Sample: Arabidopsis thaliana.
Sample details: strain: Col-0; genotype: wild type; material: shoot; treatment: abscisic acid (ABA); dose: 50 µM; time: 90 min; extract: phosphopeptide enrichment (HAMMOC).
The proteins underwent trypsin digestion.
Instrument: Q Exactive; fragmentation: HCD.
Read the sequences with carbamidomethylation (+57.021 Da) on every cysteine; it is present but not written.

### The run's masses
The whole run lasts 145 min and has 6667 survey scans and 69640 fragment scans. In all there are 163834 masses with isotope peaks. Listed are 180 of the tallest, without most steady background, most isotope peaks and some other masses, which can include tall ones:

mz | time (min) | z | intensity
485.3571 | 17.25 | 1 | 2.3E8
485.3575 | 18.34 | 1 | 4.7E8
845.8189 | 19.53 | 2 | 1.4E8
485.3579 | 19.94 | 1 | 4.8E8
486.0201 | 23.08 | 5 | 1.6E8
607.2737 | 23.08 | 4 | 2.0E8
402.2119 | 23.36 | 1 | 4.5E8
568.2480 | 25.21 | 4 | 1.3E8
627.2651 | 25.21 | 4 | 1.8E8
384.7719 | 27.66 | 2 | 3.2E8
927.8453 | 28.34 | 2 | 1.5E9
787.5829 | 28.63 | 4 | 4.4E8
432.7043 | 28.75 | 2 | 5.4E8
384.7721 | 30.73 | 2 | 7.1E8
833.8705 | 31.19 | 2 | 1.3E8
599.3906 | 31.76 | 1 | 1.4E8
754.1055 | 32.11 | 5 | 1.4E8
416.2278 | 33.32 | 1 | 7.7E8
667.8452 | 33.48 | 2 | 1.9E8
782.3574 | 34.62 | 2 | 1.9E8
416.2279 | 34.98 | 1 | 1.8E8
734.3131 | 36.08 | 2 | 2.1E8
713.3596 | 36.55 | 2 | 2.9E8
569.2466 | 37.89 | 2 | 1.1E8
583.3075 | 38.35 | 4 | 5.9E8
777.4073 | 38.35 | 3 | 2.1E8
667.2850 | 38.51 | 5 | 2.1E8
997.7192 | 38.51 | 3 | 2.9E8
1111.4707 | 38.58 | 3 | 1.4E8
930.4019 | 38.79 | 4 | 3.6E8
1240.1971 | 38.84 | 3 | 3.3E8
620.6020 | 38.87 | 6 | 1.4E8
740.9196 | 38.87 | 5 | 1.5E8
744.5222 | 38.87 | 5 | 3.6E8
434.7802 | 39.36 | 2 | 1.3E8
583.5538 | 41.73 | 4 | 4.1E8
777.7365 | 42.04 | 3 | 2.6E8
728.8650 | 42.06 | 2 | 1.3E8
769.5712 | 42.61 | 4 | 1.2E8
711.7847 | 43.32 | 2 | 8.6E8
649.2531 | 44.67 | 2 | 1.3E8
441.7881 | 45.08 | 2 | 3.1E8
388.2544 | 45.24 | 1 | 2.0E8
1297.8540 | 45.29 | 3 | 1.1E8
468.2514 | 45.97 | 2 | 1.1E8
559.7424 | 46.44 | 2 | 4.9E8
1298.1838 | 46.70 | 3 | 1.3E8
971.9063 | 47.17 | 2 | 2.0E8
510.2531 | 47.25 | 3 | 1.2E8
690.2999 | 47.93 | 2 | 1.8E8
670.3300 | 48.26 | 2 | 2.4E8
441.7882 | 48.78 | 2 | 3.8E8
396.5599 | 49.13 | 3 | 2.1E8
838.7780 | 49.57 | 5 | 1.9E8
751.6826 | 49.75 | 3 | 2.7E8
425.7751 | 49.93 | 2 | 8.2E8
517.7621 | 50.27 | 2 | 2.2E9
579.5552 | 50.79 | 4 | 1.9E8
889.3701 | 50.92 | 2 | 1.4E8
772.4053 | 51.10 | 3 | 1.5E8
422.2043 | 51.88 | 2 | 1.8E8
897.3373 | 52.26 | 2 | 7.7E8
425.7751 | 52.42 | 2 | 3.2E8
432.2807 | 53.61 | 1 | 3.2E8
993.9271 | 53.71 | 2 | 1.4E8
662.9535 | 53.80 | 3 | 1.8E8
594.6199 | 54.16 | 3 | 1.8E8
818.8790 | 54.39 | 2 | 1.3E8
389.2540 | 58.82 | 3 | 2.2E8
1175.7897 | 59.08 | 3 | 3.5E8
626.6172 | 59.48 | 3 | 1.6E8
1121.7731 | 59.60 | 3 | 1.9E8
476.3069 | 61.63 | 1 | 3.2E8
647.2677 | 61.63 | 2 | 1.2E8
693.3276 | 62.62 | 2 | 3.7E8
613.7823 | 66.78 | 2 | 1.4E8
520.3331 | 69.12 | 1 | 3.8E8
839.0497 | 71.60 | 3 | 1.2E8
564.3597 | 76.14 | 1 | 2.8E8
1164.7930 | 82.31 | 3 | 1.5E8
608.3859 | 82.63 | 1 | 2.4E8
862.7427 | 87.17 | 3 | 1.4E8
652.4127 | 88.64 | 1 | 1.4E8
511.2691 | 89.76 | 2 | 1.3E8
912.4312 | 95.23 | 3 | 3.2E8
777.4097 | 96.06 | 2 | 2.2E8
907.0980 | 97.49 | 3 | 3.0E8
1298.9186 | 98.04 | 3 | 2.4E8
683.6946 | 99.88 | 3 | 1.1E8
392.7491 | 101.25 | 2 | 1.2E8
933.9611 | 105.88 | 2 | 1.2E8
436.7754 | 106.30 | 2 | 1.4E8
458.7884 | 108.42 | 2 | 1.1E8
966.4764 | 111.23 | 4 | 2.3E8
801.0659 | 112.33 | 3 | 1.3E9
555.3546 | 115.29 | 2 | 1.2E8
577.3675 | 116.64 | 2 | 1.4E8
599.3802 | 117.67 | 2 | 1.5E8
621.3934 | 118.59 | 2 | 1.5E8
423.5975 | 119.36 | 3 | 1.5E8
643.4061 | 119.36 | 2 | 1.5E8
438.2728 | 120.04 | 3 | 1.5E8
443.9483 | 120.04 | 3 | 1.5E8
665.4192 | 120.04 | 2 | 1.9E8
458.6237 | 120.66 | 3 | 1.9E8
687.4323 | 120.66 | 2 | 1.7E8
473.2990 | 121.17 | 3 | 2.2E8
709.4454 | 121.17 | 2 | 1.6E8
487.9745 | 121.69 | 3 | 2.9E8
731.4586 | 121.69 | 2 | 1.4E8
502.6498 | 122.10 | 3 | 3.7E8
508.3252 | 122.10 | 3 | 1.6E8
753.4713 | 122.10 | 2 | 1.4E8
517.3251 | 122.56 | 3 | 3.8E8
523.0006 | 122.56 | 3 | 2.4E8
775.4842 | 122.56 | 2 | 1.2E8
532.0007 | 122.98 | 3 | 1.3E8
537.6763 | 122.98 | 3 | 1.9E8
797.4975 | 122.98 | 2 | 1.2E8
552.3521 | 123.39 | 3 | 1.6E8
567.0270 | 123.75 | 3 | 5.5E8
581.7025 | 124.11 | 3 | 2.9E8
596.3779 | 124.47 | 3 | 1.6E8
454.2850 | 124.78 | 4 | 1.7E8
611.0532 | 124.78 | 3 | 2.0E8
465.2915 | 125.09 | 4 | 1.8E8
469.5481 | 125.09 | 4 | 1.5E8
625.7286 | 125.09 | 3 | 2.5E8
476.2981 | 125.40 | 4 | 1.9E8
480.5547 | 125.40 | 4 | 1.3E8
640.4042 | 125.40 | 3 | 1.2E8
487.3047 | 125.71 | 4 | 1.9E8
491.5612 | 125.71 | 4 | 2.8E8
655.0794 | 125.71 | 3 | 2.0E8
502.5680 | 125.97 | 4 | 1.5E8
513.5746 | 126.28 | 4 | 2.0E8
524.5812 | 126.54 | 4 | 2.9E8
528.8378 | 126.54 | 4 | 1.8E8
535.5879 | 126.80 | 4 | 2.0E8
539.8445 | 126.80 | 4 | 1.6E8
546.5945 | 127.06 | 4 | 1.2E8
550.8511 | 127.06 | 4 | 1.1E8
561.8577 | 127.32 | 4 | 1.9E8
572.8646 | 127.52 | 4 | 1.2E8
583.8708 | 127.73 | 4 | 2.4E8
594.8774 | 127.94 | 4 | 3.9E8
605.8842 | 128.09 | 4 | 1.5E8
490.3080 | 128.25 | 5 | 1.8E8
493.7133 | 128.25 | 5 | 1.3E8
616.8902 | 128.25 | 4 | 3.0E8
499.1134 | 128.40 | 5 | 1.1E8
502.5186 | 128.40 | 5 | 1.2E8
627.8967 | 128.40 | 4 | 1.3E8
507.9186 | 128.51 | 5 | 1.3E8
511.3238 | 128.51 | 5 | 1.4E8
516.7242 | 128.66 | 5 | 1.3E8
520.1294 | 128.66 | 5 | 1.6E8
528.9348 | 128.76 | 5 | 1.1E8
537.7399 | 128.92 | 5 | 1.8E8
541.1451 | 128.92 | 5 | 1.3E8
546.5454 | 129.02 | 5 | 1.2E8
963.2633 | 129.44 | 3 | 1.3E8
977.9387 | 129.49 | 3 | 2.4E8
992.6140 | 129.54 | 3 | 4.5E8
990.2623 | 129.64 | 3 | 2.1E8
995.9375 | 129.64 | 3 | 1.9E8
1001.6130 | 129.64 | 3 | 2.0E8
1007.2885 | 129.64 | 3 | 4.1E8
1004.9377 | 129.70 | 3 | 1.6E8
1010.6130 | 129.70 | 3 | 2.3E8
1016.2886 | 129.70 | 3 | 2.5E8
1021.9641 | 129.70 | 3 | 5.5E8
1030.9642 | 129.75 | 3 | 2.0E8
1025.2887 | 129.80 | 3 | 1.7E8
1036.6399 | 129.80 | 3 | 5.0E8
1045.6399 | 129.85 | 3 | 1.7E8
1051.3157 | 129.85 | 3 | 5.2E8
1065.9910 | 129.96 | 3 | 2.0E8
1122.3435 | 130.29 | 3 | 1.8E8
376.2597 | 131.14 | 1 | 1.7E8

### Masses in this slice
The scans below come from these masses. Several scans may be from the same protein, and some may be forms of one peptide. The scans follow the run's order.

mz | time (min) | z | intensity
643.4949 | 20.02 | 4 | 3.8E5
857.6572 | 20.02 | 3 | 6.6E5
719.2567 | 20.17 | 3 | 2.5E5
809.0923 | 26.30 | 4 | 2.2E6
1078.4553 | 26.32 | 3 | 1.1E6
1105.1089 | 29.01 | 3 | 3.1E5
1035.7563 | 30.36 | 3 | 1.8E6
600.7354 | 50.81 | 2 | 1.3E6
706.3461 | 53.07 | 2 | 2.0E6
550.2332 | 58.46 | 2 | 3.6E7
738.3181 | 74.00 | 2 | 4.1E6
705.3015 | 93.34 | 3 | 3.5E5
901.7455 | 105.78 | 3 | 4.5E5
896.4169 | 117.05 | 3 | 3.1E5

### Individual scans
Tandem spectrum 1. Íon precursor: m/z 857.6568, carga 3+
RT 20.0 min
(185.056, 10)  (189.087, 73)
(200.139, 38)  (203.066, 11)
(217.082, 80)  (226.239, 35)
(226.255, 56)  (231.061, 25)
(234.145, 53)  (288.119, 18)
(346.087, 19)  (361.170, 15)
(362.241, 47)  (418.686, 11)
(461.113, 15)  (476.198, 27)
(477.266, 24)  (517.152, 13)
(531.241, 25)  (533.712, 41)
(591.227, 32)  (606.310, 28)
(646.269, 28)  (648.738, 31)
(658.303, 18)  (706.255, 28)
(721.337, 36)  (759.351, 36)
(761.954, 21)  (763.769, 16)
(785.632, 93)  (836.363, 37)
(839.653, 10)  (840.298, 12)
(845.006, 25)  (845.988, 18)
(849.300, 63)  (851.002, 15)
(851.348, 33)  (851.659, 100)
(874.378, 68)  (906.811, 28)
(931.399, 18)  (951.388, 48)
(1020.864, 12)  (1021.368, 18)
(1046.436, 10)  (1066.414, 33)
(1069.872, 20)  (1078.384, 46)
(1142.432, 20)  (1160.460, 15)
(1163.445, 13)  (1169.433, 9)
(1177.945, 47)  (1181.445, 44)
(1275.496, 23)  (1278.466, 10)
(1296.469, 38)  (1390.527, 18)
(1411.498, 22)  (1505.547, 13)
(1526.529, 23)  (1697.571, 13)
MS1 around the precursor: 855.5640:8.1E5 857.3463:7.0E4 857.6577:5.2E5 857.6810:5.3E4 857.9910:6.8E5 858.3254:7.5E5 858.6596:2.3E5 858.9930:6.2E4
Peptide candidates:
  SEAKDDLDGNDDDDDDDDEDKSK	99%
From: Phosphoinositide phospholipase C 2 (PLC2, Q39033)
Annotation:
m/z 189.087: a2+
m/z 200.139: int AK
m/z 203.066: int DD-CO
m/z 217.082: b2+
m/z 231.061: int DD
m/z 234.145: y2+
m/z 288.119: b3+
m/z 346.087: int DDD
m/z 361.170: y6++
m/z 362.241: y3+
m/z 418.686: y7++
m/z 461.113: int DDDD
m/z 476.198: y8++
m/z 477.266: y4+
m/z 531.241: b5+
m/z 533.712: y9++
m/z 591.227: y10++
m/z 606.310: y5+
m/z 646.269: b6+
m/z 648.738: y11++
m/z 706.255: y12++
m/z 721.337: y6+
m/z 759.351: b7+
m/z 761.954: y20+++
m/z 763.769: y13++
m/z 785.632: y21+++
m/z 836.363: y7+
m/z 840.298: y15-H2O++
m/z 849.300: y15++
m/z 851.659: prec-H2O+++
m/z 874.378: b8+
m/z 906.811: y16++
m/z 931.399: b9+
m/z 951.388: y8+
m/z 1020.864: y18++
m/z 1021.368: y18++ isotope
m/z 1066.414: y9+
m/z 1069.872: y19-NH3++
m/z 1078.384: y19++
m/z 1142.432: y20++
m/z 1160.460: b11+
m/z 1177.945: y21++
m/z 1181.445: y10+
m/z 1275.496: b12+
m/z 1278.466: y11-H2O+
m/z 1296.469: y11+
m/z 1390.527: b13+
m/z 1411.498: y12+
m/z 1505.547: b14+
m/z 1526.529: y13+

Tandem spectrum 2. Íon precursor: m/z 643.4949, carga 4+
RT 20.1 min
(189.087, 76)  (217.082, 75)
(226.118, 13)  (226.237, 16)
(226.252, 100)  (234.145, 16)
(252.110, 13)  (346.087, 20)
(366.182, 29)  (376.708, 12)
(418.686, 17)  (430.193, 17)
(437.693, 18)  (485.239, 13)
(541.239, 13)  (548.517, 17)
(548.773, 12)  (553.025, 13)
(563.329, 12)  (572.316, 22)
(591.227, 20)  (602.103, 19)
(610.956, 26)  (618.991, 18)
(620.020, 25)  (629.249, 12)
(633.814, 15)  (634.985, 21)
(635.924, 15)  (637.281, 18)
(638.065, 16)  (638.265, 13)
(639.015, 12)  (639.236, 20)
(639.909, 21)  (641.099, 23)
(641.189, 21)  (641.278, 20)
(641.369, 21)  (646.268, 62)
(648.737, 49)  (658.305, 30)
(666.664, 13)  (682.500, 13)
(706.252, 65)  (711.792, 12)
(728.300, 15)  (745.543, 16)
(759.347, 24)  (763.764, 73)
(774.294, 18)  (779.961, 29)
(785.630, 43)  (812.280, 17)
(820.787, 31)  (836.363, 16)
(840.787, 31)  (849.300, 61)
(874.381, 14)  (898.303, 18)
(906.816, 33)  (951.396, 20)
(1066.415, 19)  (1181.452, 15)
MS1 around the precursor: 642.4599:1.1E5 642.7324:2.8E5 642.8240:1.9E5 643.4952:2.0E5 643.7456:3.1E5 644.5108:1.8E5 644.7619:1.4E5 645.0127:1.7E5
Same neutral mass as scan 1, in a different charge state and at about the same time. Recurring here: scan 1's y10+, y10++, y11++, y12++, y13++, y15++, y16++ and y21+++.
Peptide candidates:
  SEAKDDLDGNDDDDDDDDEDKSK	99%
From: Phosphoinositide phospholipase C 2 (PLC2, Q39033)
Annotation:
m/z 189.087: a2+
m/z 217.082: b2+
m/z 234.145: y2+
m/z 346.087: int DDD
m/z 418.686: y7++
m/z 430.193: int AKDD
m/z 437.693: b8++
m/z 591.227: y10++
m/z 629.249: b6-NH3+
m/z 639.236: prec-NH3++++
m/z 646.268: b6+
m/z 648.737: y11++
m/z 706.252: y12++
m/z 759.347: b7+
m/z 763.764: y13++
m/z 785.630: y21+++
m/z 812.280: y14-NH3++
m/z 820.787: y14++
m/z 836.363: y7+
m/z 840.787: y15-NH3++
m/z 849.300: y15++
m/z 874.381: b8+
m/z 898.303: y16-NH3++
m/z 906.816: y16++
m/z 951.396: y8+
m/z 1066.415: y9+
m/z 1181.452: y10+

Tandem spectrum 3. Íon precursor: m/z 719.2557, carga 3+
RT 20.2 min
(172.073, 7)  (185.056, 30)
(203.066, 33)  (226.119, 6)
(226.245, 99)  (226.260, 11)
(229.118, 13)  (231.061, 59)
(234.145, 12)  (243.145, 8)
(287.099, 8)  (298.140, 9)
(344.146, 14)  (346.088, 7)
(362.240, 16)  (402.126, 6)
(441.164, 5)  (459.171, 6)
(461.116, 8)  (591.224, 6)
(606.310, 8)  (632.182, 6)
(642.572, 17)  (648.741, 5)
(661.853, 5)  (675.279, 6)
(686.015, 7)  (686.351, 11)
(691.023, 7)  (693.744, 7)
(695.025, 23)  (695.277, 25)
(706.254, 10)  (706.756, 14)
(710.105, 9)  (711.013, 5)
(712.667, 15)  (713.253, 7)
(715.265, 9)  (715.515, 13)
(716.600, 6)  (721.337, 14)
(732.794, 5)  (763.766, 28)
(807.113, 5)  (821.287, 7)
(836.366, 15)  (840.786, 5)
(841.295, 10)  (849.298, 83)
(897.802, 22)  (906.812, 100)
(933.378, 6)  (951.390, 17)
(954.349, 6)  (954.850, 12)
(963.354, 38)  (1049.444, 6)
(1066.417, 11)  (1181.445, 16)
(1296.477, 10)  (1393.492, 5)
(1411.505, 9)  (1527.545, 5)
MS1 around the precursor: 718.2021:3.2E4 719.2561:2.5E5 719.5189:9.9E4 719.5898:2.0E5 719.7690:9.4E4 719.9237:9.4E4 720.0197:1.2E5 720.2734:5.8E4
Against scan 1, this peptide measures about 415.20 Da lighter. The peaks in common include scan 1's y10++, y11+, y11++, y12+, y12++, y13++, y15++ and y16++. Moved by the same mass: that scan's b6+ to 231.061 (b2+ here), b7+ to 344.146 (b3+ here), b8+ to 459.171 (b4+ here).
Peptide candidates:
  DDLDGNDDDDDDDDEDKSK	99%
From: Phosphoinositide phospholipase C 2 (PLC2, Q39033)
Annotation:
m/z 172.073: int GN
m/z 203.066: a2+
m/z 229.118: int DL
m/z 231.061: b2+
m/z 234.145: y2+
m/z 287.099: int DGN
m/z 344.146: b3+
m/z 346.088: int DDD
m/z 362.240: y3+
m/z 402.126: int DGND
m/z 441.164: b4-H2O+
m/z 459.171: b4+
m/z 461.116: int DDDD
m/z 591.224: y10++
m/z 606.310: y5+
m/z 642.572: y17+++
m/z 648.741: y11++
m/z 706.254: y12++
m/z 706.756: y12++ isotope
m/z 713.253: prec-H2O+++
m/z 721.337: y6+
m/z 763.766: y13++
m/z 836.366: y7+
m/z 840.786: y15-NH3++
m/z 841.295: y15-NH3++ isotope
m/z 849.298: y15++
m/z 897.802: y16-H2O++
m/z 906.812: y16++
m/z 933.378: y8-H2O+
m/z 951.390: y8+
m/z 954.349: y17-H2O++
m/z 954.850: y17-NH3++
m/z 963.354: y17++
m/z 1066.417: y9+
m/z 1181.445: y10+
m/z 1296.477: y11+
m/z 1393.492: y12-H2O+
m/z 1411.505: y12+

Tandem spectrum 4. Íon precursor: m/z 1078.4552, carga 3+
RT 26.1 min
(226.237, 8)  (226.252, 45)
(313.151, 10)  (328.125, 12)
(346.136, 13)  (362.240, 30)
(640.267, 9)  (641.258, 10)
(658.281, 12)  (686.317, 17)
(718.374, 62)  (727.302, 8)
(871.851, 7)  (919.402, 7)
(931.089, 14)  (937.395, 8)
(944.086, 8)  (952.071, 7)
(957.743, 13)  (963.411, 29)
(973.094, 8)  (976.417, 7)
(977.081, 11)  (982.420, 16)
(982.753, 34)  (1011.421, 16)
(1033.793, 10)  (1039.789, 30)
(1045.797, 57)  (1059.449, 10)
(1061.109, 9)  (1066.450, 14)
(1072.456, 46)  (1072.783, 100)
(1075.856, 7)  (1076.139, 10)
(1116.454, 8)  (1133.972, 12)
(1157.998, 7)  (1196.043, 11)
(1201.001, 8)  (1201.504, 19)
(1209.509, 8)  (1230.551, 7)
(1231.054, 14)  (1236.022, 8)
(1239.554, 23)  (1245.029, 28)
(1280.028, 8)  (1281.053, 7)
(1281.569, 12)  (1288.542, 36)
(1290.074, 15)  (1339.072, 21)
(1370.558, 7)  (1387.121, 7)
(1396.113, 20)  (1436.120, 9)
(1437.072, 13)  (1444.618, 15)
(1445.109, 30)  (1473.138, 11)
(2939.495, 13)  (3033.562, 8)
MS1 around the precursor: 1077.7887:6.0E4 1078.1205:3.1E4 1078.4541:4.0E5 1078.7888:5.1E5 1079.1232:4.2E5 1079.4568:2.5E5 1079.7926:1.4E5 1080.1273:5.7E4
Peptide candidates:
  GGSSGPNTSSSNNNVEEEDRVGSSS(ph)PGSDSKK	75%
  GGSSGPNTSSSNNNVEEEDRVGS(ph)SSPGSDSKK	5%
  GGSSGPNTSSSNNNVEEEDRVGSS(ph)SPGSDSKK	5%
The doubt is over which residue is modified.
From: Transcription factor LUX (LUX, Q9SNB4)
Annotation, assuming the first:
m/z 313.151: int PNT
m/z 328.125: b5-H2O+
m/z 346.136: b5+
m/z 362.240: y3+
m/z 640.267: b8-H2O+
m/z 641.258: b8-NH3+
m/z 658.281: b8+
m/z 686.317: y13++
m/z 718.374: y7+
m/z 727.302: b9-H2O+
m/z 937.395: y17++
m/z 1045.797: prec-H3PO4+++
m/z 1059.449: y10+
m/z 1072.456: prec-H2O+++
m/z 1072.783: prec-NH3+++
m/z 1116.454: y11+
m/z 1157.998: y21++
m/z 1196.043: y23-H3PO4++
m/z 1201.504: y22++
m/z 1209.509: b25-H3PO4++
m/z 1236.022: y23-H2O++
m/z 1239.554: y24-H3PO4++
m/z 1245.029: y23++
m/z 1280.028: y24-NH3++
m/z 1288.542: y24++
m/z 1290.074: y25-H3PO4++
m/z 1339.072: y25++
m/z 1444.618: y27++
m/z 1445.109: y27++ isotope
m/z 1473.138: y28++

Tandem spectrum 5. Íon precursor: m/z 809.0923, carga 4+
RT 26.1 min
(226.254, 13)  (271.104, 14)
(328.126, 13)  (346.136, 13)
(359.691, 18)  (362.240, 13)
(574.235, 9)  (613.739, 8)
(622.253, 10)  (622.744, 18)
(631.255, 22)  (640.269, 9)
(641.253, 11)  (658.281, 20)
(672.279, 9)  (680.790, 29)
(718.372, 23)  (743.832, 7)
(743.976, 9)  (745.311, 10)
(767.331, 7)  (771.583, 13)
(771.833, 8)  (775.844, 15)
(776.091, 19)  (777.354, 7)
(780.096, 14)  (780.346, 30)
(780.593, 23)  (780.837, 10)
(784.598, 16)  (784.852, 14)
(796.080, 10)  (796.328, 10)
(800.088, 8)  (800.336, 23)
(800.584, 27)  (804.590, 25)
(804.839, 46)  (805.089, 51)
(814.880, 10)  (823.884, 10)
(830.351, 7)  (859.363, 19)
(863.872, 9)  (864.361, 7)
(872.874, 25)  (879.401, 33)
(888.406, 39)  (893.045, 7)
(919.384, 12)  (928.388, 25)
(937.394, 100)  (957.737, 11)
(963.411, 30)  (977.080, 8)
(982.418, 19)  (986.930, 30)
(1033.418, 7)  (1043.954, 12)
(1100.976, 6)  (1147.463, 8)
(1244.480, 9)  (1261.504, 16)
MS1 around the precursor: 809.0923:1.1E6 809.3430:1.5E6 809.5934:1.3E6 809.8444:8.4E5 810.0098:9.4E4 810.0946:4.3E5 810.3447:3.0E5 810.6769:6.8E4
Peptide candidates:
  GGSSGPNTSSSNNNVEEEDRVGSSS(ph)PGSDSKK	60%
  GGSSGPNTSSSNNNVEEEDRVGS(ph)SSPGSDSKK	15%
  GGSSGPNTSSSNNNVEEEDRVGSS(ph)SPGSDSKK	15%
The doubt is over which residue is modified.
From: Transcription factor LUX (LUX, Q9SNB4)
Annotation, assuming the first:
m/z 271.104: b4-H2O+
m/z 328.126: b5-H2O+
m/z 346.136: b5+
m/z 359.691: y7++
m/z 362.240: y3+
m/z 640.269: b8-H2O+
m/z 641.253: b8-NH3+
m/z 658.281: b8+
m/z 718.372: y7+
m/z 743.832: y14++
m/z 745.311: b9+
m/z 784.598: prec-H3PO4++++
m/z 784.852: prec-H3PO4++++ isotope
m/z 804.590: prec-H2O++++
m/z 804.839: prec-NH3++++
m/z 805.089: prec-NH3++++ isotope
m/z 823.884: y16-H3PO4++
m/z 830.351: y23+++
m/z 859.363: y24+++
m/z 863.872: y16-H2O++
m/z 864.361: y16-NH3++
m/z 872.874: y16++
m/z 888.406: y17-H3PO4++
m/z 893.045: y25+++
m/z 919.384: b11+
m/z 928.388: y17-H2O++
m/z 937.394: y17++
m/z 963.411: y27+++
m/z 982.418: y28+++
m/z 986.930: y18++
m/z 1033.418: b12+
m/z 1043.954: y19++
m/z 1100.976: y20++
m/z 1147.463: b13+
m/z 1244.480: b14-NH3+
m/z 1261.504: b14+

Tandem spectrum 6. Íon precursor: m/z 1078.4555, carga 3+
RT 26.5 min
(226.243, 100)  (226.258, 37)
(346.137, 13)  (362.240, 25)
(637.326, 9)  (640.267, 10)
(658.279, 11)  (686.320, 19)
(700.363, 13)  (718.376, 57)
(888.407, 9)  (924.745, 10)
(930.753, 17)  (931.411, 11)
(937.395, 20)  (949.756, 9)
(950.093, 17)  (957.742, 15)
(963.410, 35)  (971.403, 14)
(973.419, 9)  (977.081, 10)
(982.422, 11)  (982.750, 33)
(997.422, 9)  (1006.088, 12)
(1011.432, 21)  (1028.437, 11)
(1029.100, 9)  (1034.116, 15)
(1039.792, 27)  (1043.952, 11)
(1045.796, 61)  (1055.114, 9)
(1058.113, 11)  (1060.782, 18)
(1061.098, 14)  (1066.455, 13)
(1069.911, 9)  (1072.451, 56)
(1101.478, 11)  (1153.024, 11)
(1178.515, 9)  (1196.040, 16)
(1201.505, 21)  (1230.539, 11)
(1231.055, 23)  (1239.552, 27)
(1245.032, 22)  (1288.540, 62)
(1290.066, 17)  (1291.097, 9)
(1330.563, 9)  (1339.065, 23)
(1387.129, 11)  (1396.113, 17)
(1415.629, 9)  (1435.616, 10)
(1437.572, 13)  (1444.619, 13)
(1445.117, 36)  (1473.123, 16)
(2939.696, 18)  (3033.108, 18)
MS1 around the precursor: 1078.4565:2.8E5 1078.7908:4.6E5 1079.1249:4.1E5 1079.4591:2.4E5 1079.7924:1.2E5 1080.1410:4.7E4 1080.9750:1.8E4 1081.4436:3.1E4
Peptide candidates:
  GGSSGPNTSSSNNNVEEEDRVGSSS(ph)PGSDSKK	75%
  GGSSGPNTSSSNNNVEEEDRVGSS(ph)SPGSDSKK	5%
  GGSSGPNTSSSNNNVEEEDRVGS(ph)SSPGSDSKK	5%
The doubt is over which residue is modified.
From: Transcription factor LUX (LUX, Q9SNB4)
Annotation, assuming the first:
m/z 346.137: b5+
m/z 362.240: y3+
m/z 637.326: y13-H3PO4++
m/z 640.267: b8-H2O+
m/z 658.279: b8+
m/z 686.320: y13++
m/z 700.363: y7-H2O+
m/z 718.376: y7+
m/z 888.407: y17-H3PO4++
m/z 937.395: y17++
m/z 1011.432: y29+++
m/z 1043.952: y19++
m/z 1045.796: prec-H3PO4+++
m/z 1072.451: prec-H2O+++
m/z 1196.040: y23-H3PO4++
m/z 1201.505: y22++
m/z 1239.552: y24-H3PO4++
m/z 1245.032: y23++
m/z 1288.540: y24++
m/z 1290.066: y25-H3PO4++
m/z 1330.563: y25-NH3++
m/z 1339.065: y25++
m/z 1435.616: y27-H2O++
m/z 1444.619: y27++
m/z 1445.117: y27++ isotope
m/z 1473.123: y28++

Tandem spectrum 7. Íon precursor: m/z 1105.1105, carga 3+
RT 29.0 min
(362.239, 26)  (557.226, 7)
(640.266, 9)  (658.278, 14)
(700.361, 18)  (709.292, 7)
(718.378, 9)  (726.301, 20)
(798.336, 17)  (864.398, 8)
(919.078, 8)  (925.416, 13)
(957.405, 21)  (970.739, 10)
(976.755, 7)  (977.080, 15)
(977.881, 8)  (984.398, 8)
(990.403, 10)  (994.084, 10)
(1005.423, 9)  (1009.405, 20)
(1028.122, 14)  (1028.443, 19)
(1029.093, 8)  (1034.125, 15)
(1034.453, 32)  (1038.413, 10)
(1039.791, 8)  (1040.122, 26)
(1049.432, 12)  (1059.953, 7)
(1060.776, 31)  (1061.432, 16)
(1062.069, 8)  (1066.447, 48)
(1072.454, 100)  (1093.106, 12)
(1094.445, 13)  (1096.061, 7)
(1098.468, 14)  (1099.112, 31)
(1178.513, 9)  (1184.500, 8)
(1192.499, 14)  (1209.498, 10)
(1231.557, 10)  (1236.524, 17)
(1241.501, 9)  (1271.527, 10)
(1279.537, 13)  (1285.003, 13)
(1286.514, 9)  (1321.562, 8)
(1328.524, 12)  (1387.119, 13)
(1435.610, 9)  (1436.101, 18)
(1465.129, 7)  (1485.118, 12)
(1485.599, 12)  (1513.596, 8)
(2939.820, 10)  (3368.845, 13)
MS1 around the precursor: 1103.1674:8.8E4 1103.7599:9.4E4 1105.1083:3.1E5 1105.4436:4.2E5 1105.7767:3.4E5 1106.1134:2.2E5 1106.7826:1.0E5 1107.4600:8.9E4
Peptide candidates:
  GGSSGPNTSSSNNNVEEEDRVGSSS(ph)PGS(ph)DSKK	65%
  GGSSGPNTSSSNNNVEEEDRVGS(ph)SSPGS(ph)DSKK	10%
  none of these	25%
The doubt is over which residue is modified.
From: Transcription factor LUX (LUX, Q9SNB4), if the peptide is right
Annotation, assuming the first:
m/z 362.239: y3+
m/z 557.226: b7+
m/z 640.266: b8-H2O+
m/z 658.278: b8+
m/z 700.361: y7-H3PO4+
m/z 726.301: y13++
m/z 798.336: y7+
m/z 1072.454: prec-H3PO4+++
m/z 1099.112: prec-H2O+++
m/z 1192.499: y22-H3PO4++
m/z 1209.498: b25-H3PO4++
m/z 1241.501: y22++
m/z 1279.537: y24-H3PO4++
m/z 1285.003: y23++
m/z 1328.524: y24++
m/z 1435.610: y27-H3PO4++
m/z 1436.101: y27-H3PO4++ isotope

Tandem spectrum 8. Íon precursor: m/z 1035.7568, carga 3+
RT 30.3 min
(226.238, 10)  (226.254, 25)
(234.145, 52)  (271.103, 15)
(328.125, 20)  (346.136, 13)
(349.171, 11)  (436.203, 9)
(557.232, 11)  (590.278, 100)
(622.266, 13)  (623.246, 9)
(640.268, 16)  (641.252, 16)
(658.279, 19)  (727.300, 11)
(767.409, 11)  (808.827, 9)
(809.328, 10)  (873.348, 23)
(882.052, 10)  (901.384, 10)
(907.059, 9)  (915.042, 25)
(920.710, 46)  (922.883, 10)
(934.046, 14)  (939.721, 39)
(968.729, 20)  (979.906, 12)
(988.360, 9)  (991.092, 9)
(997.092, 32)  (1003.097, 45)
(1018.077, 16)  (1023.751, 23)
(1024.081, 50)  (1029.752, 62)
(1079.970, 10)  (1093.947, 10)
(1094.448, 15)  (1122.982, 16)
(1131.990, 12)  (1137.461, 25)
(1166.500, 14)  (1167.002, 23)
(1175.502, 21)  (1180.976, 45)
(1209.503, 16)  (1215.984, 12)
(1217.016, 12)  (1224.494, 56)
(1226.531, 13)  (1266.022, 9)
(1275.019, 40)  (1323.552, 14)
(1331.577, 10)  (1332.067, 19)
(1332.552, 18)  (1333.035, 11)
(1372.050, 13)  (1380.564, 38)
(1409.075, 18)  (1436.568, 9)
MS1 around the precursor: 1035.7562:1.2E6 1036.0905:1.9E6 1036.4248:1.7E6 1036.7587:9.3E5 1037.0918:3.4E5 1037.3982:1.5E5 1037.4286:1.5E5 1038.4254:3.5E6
Peptide candidates:
  GGSSGPNTSSSNNNVEEEDRVGSSS(ph)PGSDSK	65%
  GGSSGPNTSSSNNNVEEEDRVGS(ph)SSPGSDSK	15%
  GGSSGPNTSSSNNNVEEEDRVGSS(ph)SPGSDSK	15%
The doubt is over which residue is modified.
From: Transcription factor LUX (LUX, Q9SNB4)
Annotation, assuming the first:
m/z 234.145: y2+
m/z 271.103: b4-H2O+
m/z 328.125: b5-H2O+
m/z 346.136: b5+
m/z 349.171: y3+
m/z 436.203: y4+
m/z 557.232: b7+
m/z 590.278: y6+
m/z 622.266: y12++
m/z 640.268: b8-H2O+
m/z 641.252: b8-NH3+
m/z 658.279: b8+
m/z 727.300: b9-H2O+
m/z 808.827: y15++
m/z 809.328: y15++ isotope
m/z 873.348: y16++
m/z 922.883: y17++
m/z 968.729: y28+++
m/z 979.906: y18++
m/z 988.360: y10+
m/z 1003.097: prec-H3PO4+++
m/z 1029.752: prec-H2O+++
m/z 1093.947: y20++
m/z 1094.448: y20++ isotope
m/z 1131.990: y22-H3PO4++
m/z 1137.461: y21++
m/z 1175.502: y23-H3PO4++
m/z 1180.976: y22++
m/z 1209.503: b25-H3PO4++
m/z 1215.984: y23-NH3++
m/z 1224.494: y23++
m/z 1266.022: y24-H2O++
m/z 1275.019: y24++
m/z 1331.577: y26-H3PO4++
m/z 1372.050: y26-NH3++
m/z 1380.564: y26++
m/z 1409.075: y27++
m/z 1436.568: b29++

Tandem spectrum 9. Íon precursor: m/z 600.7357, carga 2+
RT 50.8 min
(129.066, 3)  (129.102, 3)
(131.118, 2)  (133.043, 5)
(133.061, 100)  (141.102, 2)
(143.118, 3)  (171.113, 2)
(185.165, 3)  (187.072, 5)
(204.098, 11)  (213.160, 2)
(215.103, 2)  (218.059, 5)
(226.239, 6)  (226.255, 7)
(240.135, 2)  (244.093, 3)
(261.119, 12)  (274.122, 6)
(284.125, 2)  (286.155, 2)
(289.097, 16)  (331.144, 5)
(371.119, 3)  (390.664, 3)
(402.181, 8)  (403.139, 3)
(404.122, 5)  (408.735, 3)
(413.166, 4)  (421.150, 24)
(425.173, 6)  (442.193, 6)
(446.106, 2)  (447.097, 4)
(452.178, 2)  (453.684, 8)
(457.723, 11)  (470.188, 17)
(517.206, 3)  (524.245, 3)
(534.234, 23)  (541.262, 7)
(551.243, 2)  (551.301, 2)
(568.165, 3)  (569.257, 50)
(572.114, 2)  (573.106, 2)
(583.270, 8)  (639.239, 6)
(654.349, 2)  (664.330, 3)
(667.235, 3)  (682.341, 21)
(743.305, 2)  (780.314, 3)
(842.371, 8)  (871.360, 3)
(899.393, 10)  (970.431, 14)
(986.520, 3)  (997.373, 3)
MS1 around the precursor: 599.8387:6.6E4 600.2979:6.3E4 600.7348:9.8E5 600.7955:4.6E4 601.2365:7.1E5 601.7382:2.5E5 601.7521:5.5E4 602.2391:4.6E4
Peptide candidates:
  VDS(ph)EGVLCGAN	99%
From: Uncharacterized protein AT4g27450 (F27G19.50, Q9SZS0)
Annotation:
m/z 129.066: int GA
m/z 133.043: imm(C(cam))
m/z 133.061: y1+
m/z 185.165: int VL-CO
m/z 187.072: y2-NH3+
m/z 204.098: y2+
m/z 213.160: int VL
m/z 215.103: b2+
m/z 218.059: int CG
m/z 244.093: y3-NH3+
m/z 261.119: y3+
m/z 274.122: int LC
m/z 284.125: b3-H3PO4+
m/z 289.097: int CGA
m/z 331.144: int LCG
m/z 402.181: int LCGA
m/z 403.139: y4-H2O+
m/z 404.122: y4-NH3+
m/z 413.166: b4-H3PO4+
m/z 421.150: y4+
m/z 470.188: b5-H3PO4+
m/z 517.206: y5-NH3+
m/z 534.234: y5+
m/z 568.165: b5+
m/z 569.257: b6-H3PO4+
m/z 639.239: a6+
m/z 667.235: b6+
m/z 682.341: b7-H3PO4+
m/z 780.314: b7+
m/z 842.371: b8-H3PO4+
m/z 899.393: b9-H3PO4+
m/z 970.431: b10-H3PO4+
m/z 997.373: b9+

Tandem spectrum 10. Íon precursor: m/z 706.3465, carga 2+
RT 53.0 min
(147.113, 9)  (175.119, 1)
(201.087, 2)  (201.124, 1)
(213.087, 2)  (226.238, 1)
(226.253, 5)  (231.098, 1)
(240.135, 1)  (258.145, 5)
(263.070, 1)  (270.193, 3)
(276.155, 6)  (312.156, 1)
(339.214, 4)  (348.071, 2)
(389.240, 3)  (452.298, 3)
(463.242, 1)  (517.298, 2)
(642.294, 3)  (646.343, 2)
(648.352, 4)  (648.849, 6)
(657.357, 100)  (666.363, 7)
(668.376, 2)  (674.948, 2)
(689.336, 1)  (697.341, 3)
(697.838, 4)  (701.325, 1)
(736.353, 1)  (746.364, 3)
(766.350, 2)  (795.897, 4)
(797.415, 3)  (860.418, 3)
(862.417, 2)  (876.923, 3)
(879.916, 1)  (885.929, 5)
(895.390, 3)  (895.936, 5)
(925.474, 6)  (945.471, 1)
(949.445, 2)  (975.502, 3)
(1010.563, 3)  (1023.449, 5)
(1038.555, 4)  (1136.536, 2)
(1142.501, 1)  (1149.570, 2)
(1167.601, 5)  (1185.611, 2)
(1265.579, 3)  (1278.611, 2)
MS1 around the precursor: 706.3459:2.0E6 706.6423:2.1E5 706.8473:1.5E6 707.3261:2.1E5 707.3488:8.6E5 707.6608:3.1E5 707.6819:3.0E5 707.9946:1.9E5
Peptide candidates:
  RLS(ph)LSEEQLEK	99%
From: Phosphoinositide phospholipase C 2 (PLC2, Q39033) (or a close relative)
Annotation:
m/z 147.113: y1+
m/z 201.124: int LS
m/z 258.145: y2-H2O+
m/z 270.193: b2+
m/z 276.155: y2+
m/z 339.214: b3-H3PO4+
m/z 389.240: y3+
m/z 452.298: b4-H3PO4+
m/z 463.242: b8-H3PO4++
m/z 517.298: y4+
m/z 646.343: y5+
m/z 657.357: prec-H3PO4++
m/z 668.376: b6-H3PO4+
m/z 697.341: prec-H2O++
m/z 697.838: prec-NH3++
m/z 766.350: b6+
m/z 797.415: b7-H3PO4+
m/z 862.417: y7+
m/z 895.390: b7+
m/z 925.474: b8-H3PO4+
m/z 975.502: y8+
m/z 1023.449: b8+
m/z 1038.555: b9-H3PO4+
m/z 1136.536: b9+
m/z 1142.501: y9+
m/z 1167.601: b10-H3PO4+
m/z 1265.579: b10+

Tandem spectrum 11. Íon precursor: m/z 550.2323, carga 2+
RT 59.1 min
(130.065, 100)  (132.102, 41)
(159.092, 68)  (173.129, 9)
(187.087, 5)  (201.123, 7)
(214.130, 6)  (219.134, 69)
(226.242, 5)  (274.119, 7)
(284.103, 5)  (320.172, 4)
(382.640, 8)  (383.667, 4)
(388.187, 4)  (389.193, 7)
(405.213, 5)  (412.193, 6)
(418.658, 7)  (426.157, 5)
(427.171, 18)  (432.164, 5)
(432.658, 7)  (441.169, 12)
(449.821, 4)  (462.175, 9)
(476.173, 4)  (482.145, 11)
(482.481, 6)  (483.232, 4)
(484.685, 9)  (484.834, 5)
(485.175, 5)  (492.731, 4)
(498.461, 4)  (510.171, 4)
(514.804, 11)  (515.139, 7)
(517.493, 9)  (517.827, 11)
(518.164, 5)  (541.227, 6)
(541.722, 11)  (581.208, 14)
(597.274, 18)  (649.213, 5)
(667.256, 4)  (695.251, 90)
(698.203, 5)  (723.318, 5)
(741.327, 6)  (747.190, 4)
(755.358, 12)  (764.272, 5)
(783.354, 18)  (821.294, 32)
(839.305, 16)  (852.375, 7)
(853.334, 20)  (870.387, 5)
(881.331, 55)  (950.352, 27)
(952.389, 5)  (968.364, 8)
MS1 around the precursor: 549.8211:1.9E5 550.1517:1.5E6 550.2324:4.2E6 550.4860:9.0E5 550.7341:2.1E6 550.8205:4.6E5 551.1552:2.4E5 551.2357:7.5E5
Peptide candidates:
  RGS(ph)EANWSL	99%
From: Uncharacterized protein AT4g27450 (F27G19.50, Q9SZS0)
Annotation:
m/z 132.102: y1+
m/z 159.092: imm(W)
m/z 201.123: y2-H2O+
m/z 214.130: b2+
m/z 219.134: y2+
m/z 274.119: int WS
m/z 405.213: y3+
m/z 412.193: b4-H3PO4+
m/z 432.164: b7-H2O++
m/z 432.658: b7-NH3++
m/z 441.169: b7++
m/z 476.173: b8-NH3++
m/z 483.232: b5-H3PO4+
m/z 484.685: b8++
m/z 510.171: b4+
m/z 541.227: prec-H2O++
m/z 541.722: prec-NH3++
m/z 581.208: b5+
m/z 597.274: b6-H3PO4+
m/z 667.256: a6+
m/z 695.251: b6+
m/z 783.354: b7-H3PO4+
m/z 853.334: a7+
m/z 870.387: b8-H3PO4+
m/z 881.331: b7+
m/z 950.352: b8-H2O+
m/z 968.364: b8+

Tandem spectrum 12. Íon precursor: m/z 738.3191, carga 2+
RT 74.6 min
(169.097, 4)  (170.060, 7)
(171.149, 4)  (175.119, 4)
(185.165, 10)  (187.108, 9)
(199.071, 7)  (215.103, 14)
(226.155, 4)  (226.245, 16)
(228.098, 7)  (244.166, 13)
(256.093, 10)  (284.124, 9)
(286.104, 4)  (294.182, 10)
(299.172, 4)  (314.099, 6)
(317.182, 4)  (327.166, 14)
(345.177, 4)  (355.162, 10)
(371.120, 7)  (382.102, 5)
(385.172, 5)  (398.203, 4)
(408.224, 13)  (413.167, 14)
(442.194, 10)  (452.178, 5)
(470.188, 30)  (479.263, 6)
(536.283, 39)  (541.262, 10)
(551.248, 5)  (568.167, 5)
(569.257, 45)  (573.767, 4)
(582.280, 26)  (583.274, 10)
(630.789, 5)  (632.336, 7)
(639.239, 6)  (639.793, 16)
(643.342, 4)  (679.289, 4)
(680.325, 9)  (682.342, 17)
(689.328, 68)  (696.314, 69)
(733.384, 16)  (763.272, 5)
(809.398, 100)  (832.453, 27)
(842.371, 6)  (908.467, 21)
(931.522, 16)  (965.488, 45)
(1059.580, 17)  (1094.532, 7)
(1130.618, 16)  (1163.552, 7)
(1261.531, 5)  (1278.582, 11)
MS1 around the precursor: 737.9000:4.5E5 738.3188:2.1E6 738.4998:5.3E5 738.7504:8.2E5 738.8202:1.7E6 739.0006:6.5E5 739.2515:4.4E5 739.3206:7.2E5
Compared with scan 9, this peptide measures about 275.17 Da heavier. Recurring here: scan 9's b2+ and b5+. Shifted by that mass: that scan's y1+ to 408.224 (y3+ here), y2+ to 479.263 (y4+ here), y3+ to 536.283 (y5+ here), y4+ to 696.314 (y6+ here), y5+ to 809.398 (y7+ here).
Peptide candidates:
  VDS(ph)EGVLCGANFK	99%
From: Uncharacterized protein AT4g27450 (F27G19.50, Q9SZS0)
Annotation:
m/z 187.108: a2+
m/z 215.103: b2+
m/z 284.124: b3-H3PO4+
m/z 294.182: y2+
m/z 382.102: b3+
m/z 408.224: y3+
m/z 413.167: b4-H3PO4+
m/z 470.188: b5-H3PO4+
m/z 479.263: y4+
m/z 536.283: y5+
m/z 568.167: b5+
m/z 569.257: b6-H3PO4+
m/z 582.280: y11-H3PO4++
m/z 639.793: y12-H3PO4++
m/z 679.289: y6-NH3+
m/z 682.342: b7-H3PO4+
m/z 689.328: prec-H3PO4++
m/z 696.314: y6+
m/z 809.398: y7+
m/z 842.371: b8-H3PO4+
m/z 908.467: y8+
m/z 965.488: y9+
m/z 1094.532: y10+
m/z 1163.552: y11-H3PO4+
m/z 1261.531: y11+
m/z 1278.582: y12-H3PO4+
Looks chimeric with: ASSVAQVVTSLQER, 2+, precursor 737.90. Ions: y1+ 175.119, b4+ 345.177, y5+ 632.336, b7+ 643.342, y6+ 733.384, y7+ 832.453, y8+ 931.522, y9+ 1059.580, y10+ 1130.618

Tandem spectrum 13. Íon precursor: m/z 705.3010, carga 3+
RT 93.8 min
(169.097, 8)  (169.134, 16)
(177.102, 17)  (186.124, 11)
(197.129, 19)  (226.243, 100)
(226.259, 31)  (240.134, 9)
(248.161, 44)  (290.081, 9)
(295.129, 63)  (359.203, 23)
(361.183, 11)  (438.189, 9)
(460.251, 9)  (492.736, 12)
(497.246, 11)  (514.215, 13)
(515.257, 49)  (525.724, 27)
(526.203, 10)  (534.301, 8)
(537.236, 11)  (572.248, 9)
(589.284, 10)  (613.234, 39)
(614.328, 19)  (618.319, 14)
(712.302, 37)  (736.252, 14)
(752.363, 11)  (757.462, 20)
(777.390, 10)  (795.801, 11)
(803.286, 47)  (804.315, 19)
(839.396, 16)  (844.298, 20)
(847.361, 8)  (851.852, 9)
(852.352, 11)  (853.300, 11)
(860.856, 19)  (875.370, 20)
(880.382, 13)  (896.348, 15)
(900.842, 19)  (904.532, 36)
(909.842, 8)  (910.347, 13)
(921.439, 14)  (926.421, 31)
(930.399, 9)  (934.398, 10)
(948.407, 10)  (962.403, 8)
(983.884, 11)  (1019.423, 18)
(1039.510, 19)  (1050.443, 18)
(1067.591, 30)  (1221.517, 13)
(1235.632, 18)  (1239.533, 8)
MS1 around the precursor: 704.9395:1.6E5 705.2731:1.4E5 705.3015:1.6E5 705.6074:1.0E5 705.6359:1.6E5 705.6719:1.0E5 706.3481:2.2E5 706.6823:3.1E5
Peptide candidates:
  GFGNNVEETFGSYVSS(ph)PSR	95%
From: Zinc finger CCCH domain-containing protein 47 (At3g55980, Q93ZS9)
Annotation:
m/z 177.102: a2+
m/z 359.203: y3+
m/z 438.189: y7++
m/z 515.257: y5-H3PO4+
m/z 526.203: y4+
m/z 572.248: b6-NH3+
m/z 589.284: b6+
m/z 613.234: y5+
m/z 614.328: y6-H3PO4+
m/z 712.302: y6+
m/z 777.390: y7-H3PO4+
m/z 847.361: b8+
m/z 860.856: y15-H2O++
m/z 875.370: y7+
m/z 921.439: y9-H3PO4+
m/z 930.399: b9-H2O+
m/z 948.407: b9+
m/z 962.403: y8+
m/z 1019.423: y9+
m/z 1221.517: b12-H2O+
m/z 1239.533: b12+

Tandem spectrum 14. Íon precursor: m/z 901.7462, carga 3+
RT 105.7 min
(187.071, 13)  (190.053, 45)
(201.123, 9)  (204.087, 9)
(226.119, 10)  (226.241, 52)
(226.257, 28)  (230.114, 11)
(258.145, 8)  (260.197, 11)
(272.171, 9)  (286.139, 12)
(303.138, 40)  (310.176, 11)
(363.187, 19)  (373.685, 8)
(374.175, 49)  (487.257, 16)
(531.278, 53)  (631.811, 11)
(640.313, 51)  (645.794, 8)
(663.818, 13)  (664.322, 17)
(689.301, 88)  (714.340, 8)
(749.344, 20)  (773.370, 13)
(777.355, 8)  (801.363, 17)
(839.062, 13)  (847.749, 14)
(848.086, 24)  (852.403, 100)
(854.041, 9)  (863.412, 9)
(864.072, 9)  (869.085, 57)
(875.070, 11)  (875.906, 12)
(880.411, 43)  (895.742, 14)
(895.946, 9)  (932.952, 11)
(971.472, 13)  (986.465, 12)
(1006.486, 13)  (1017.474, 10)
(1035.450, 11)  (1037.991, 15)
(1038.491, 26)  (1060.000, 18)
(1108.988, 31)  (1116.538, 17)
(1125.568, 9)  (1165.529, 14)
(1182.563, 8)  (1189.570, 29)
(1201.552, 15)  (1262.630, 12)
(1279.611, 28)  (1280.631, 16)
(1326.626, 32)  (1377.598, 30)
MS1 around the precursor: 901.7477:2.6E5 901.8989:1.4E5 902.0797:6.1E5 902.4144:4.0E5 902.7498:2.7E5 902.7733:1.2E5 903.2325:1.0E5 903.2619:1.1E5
Peptide candidates:
  (ac)-M(ox)LAIFHEAFAHPPEELNS(ph)PASEK	99%
From: Uncharacterized protein AT4g27450 (F27G19.50, Q9SZS0)
Annotation:
m/z 190.053: b1+
m/z 258.145: y2-H2O+
m/z 303.138: b2+
m/z 310.176: b3-CH4SO+
m/z 363.187: y3+
m/z 374.175: b3+
m/z 487.257: b4+
m/z 531.278: y5+
m/z 640.313: y12-H3PO4++
m/z 663.818: b11++
m/z 664.322: b11++ isotope
m/z 689.301: y12++
m/z 714.340: y7-H3PO4+
m/z 777.355: y20+++
m/z 869.085: prec-H3PO4+++
m/z 880.411: prec-CH4SO+++
m/z 895.742: prec-H2O+++
m/z 971.472: b8+
m/z 986.465: y18-H3PO4++
m/z 1035.450: y18++
m/z 1037.991: b18-H3PO4++
m/z 1038.491: b18-H3PO4++ isotope
m/z 1060.000: y19-H3PO4++
m/z 1108.988: y19++
m/z 1116.538: y20-H3PO4++
m/z 1125.568: b10-CH4SO+
m/z 1165.529: y20++
m/z 1182.563: y11-H3PO4+
m/z 1189.570: b10+
m/z 1262.630: b11-CH4SO+
m/z 1279.611: y12-H3PO4+
m/z 1326.626: b11+
m/z 1377.598: y12+

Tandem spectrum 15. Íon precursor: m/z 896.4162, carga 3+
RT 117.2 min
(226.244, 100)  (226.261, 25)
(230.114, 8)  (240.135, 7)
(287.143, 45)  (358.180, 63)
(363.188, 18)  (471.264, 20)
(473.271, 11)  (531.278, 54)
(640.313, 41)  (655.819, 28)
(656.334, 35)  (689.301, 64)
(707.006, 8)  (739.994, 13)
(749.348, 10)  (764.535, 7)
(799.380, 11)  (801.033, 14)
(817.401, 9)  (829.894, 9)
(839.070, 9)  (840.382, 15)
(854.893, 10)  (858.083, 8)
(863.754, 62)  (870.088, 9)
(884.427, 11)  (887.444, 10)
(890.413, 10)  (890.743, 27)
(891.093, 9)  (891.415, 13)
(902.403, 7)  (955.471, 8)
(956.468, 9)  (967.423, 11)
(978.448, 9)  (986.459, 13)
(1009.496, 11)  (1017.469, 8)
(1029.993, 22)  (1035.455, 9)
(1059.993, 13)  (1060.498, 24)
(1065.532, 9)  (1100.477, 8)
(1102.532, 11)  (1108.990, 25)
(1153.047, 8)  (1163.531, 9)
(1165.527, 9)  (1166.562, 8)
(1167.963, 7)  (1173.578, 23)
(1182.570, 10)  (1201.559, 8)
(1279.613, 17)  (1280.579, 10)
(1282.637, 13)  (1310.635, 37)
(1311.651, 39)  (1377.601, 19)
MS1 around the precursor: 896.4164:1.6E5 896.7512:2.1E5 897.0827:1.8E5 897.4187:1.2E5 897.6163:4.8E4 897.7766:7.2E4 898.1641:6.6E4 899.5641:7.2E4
Compared with scan 14, this peptide measures about 15.99 Da lighter. The peaks in common include that scan's y3+, y5+, y12+, y12++, y18++, y19++ and y20++. Shifted by that mass: scan 14's b2+ to 287.143, b3+ to 358.180, b4+ to 471.264, b8+ to 955.471, b10+ to 1173.578.
Peptide candidates:
  (ac)-MLAIFHEAFAHPPEELNS(ph)PASEK	99%
From: Uncharacterized protein AT4g27450 (F27G19.50, Q9SZS0)
Annotation:
m/z 287.143: b2+
m/z 358.180: b3+
m/z 363.188: y3+
m/z 471.264: b4+
m/z 531.278: y5+
m/z 640.313: y12-H3PO4++
m/z 655.819: b11++
m/z 689.301: y12++
m/z 801.033: y21+++
m/z 817.401: b14++
m/z 863.754: prec-H3PO4+++
m/z 884.427: b7+
m/z 890.413: prec-H2O+++
m/z 890.743: prec-NH3+++
m/z 902.403: y16++
m/z 955.471: b8+
m/z 956.468: y9-H3PO4+
m/z 1029.993: b18-H3PO4++
m/z 1035.455: y18++
m/z 1059.993: y19-H3PO4++
m/z 1060.498: y19-H3PO4++ isotope
m/z 1100.477: y19-NH3++
m/z 1102.532: b9+
m/z 1108.990: y19++
m/z 1165.527: y20++
m/z 1173.578: b10+
m/z 1182.570: y11-H3PO4+
m/z 1279.613: y12-H3PO4+
m/z 1282.637: a11+
m/z 1310.635: b11+
m/z 1377.601: y12+

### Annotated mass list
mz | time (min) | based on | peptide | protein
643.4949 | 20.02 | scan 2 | SEAKDDLDGNDDDDDDDDEDKSK | PLC2
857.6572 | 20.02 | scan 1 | SEAKDDLDGNDDDDDDDDEDKSK | PLC2
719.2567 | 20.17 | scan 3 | DDLDGNDDDDDDDDEDKSK | PLC2
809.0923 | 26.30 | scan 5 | GGSSGPNTSSSNNNVEEEDRVGSSS(ph)PGSDSKK (site uncertain) | LUX
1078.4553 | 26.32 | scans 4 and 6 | GGSSGPNTSSSNNNVEEEDRVGSSS(ph)PGSDSKK (site uncertain) | LUX
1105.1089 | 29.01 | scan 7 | GGSSGPNTSSSNNNVEEEDRVGSSS(ph)PGS(ph)DSKK (uncertain) | LUX, if the peptide is right
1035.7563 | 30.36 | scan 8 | GGSSGPNTSSSNNNVEEEDRVGSSS(ph)PGSDSK (site uncertain) | LUX
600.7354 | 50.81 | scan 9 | VDS(ph)EGVLCGAN | F27G19.50
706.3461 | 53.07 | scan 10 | RLS(ph)LSEEQLEK | PLC2 (or a close relative)
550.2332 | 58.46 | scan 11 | RGS(ph)EANWSL | F27G19.50
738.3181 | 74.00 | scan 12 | VDS(ph)EGVLCGANFK | F27G19.50
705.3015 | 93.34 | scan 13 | GFGNNVEETFGSYVSS(ph)PSR | At3g55980
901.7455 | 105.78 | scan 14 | (ac)-M(ox)LAIFHEAFAHPPEELNS(ph)PASEK | F27G19.50
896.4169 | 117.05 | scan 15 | (ac)-MLAIFHEAFAHPPEELNS(ph)PASEK | F27G19.50

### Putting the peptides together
- Scans 1, 2, 3 and 10: 3 peptides of Phosphoinositide phospholipase C 2 (PLC2, Q39033). These scans cover residues 287-309 and 344-354 of its 581 residues. 1 of the peptides could also come from a close relative.
- Scans 4, 5, 6 and 8: 2 peptides of Transcription factor LUX (LUX, Q9SNB4). These scans cover residues 74-105 of its 323 residues. Scan 7 may belong here too.
- Scans 9, 11, 12, 14 and 15: 4 peptides of Uncharacterized protein AT4g27450 (F27G19.50, Q9SZS0). These scans cover residues 1-23, 233-245 and 258-266 of its 266 residues.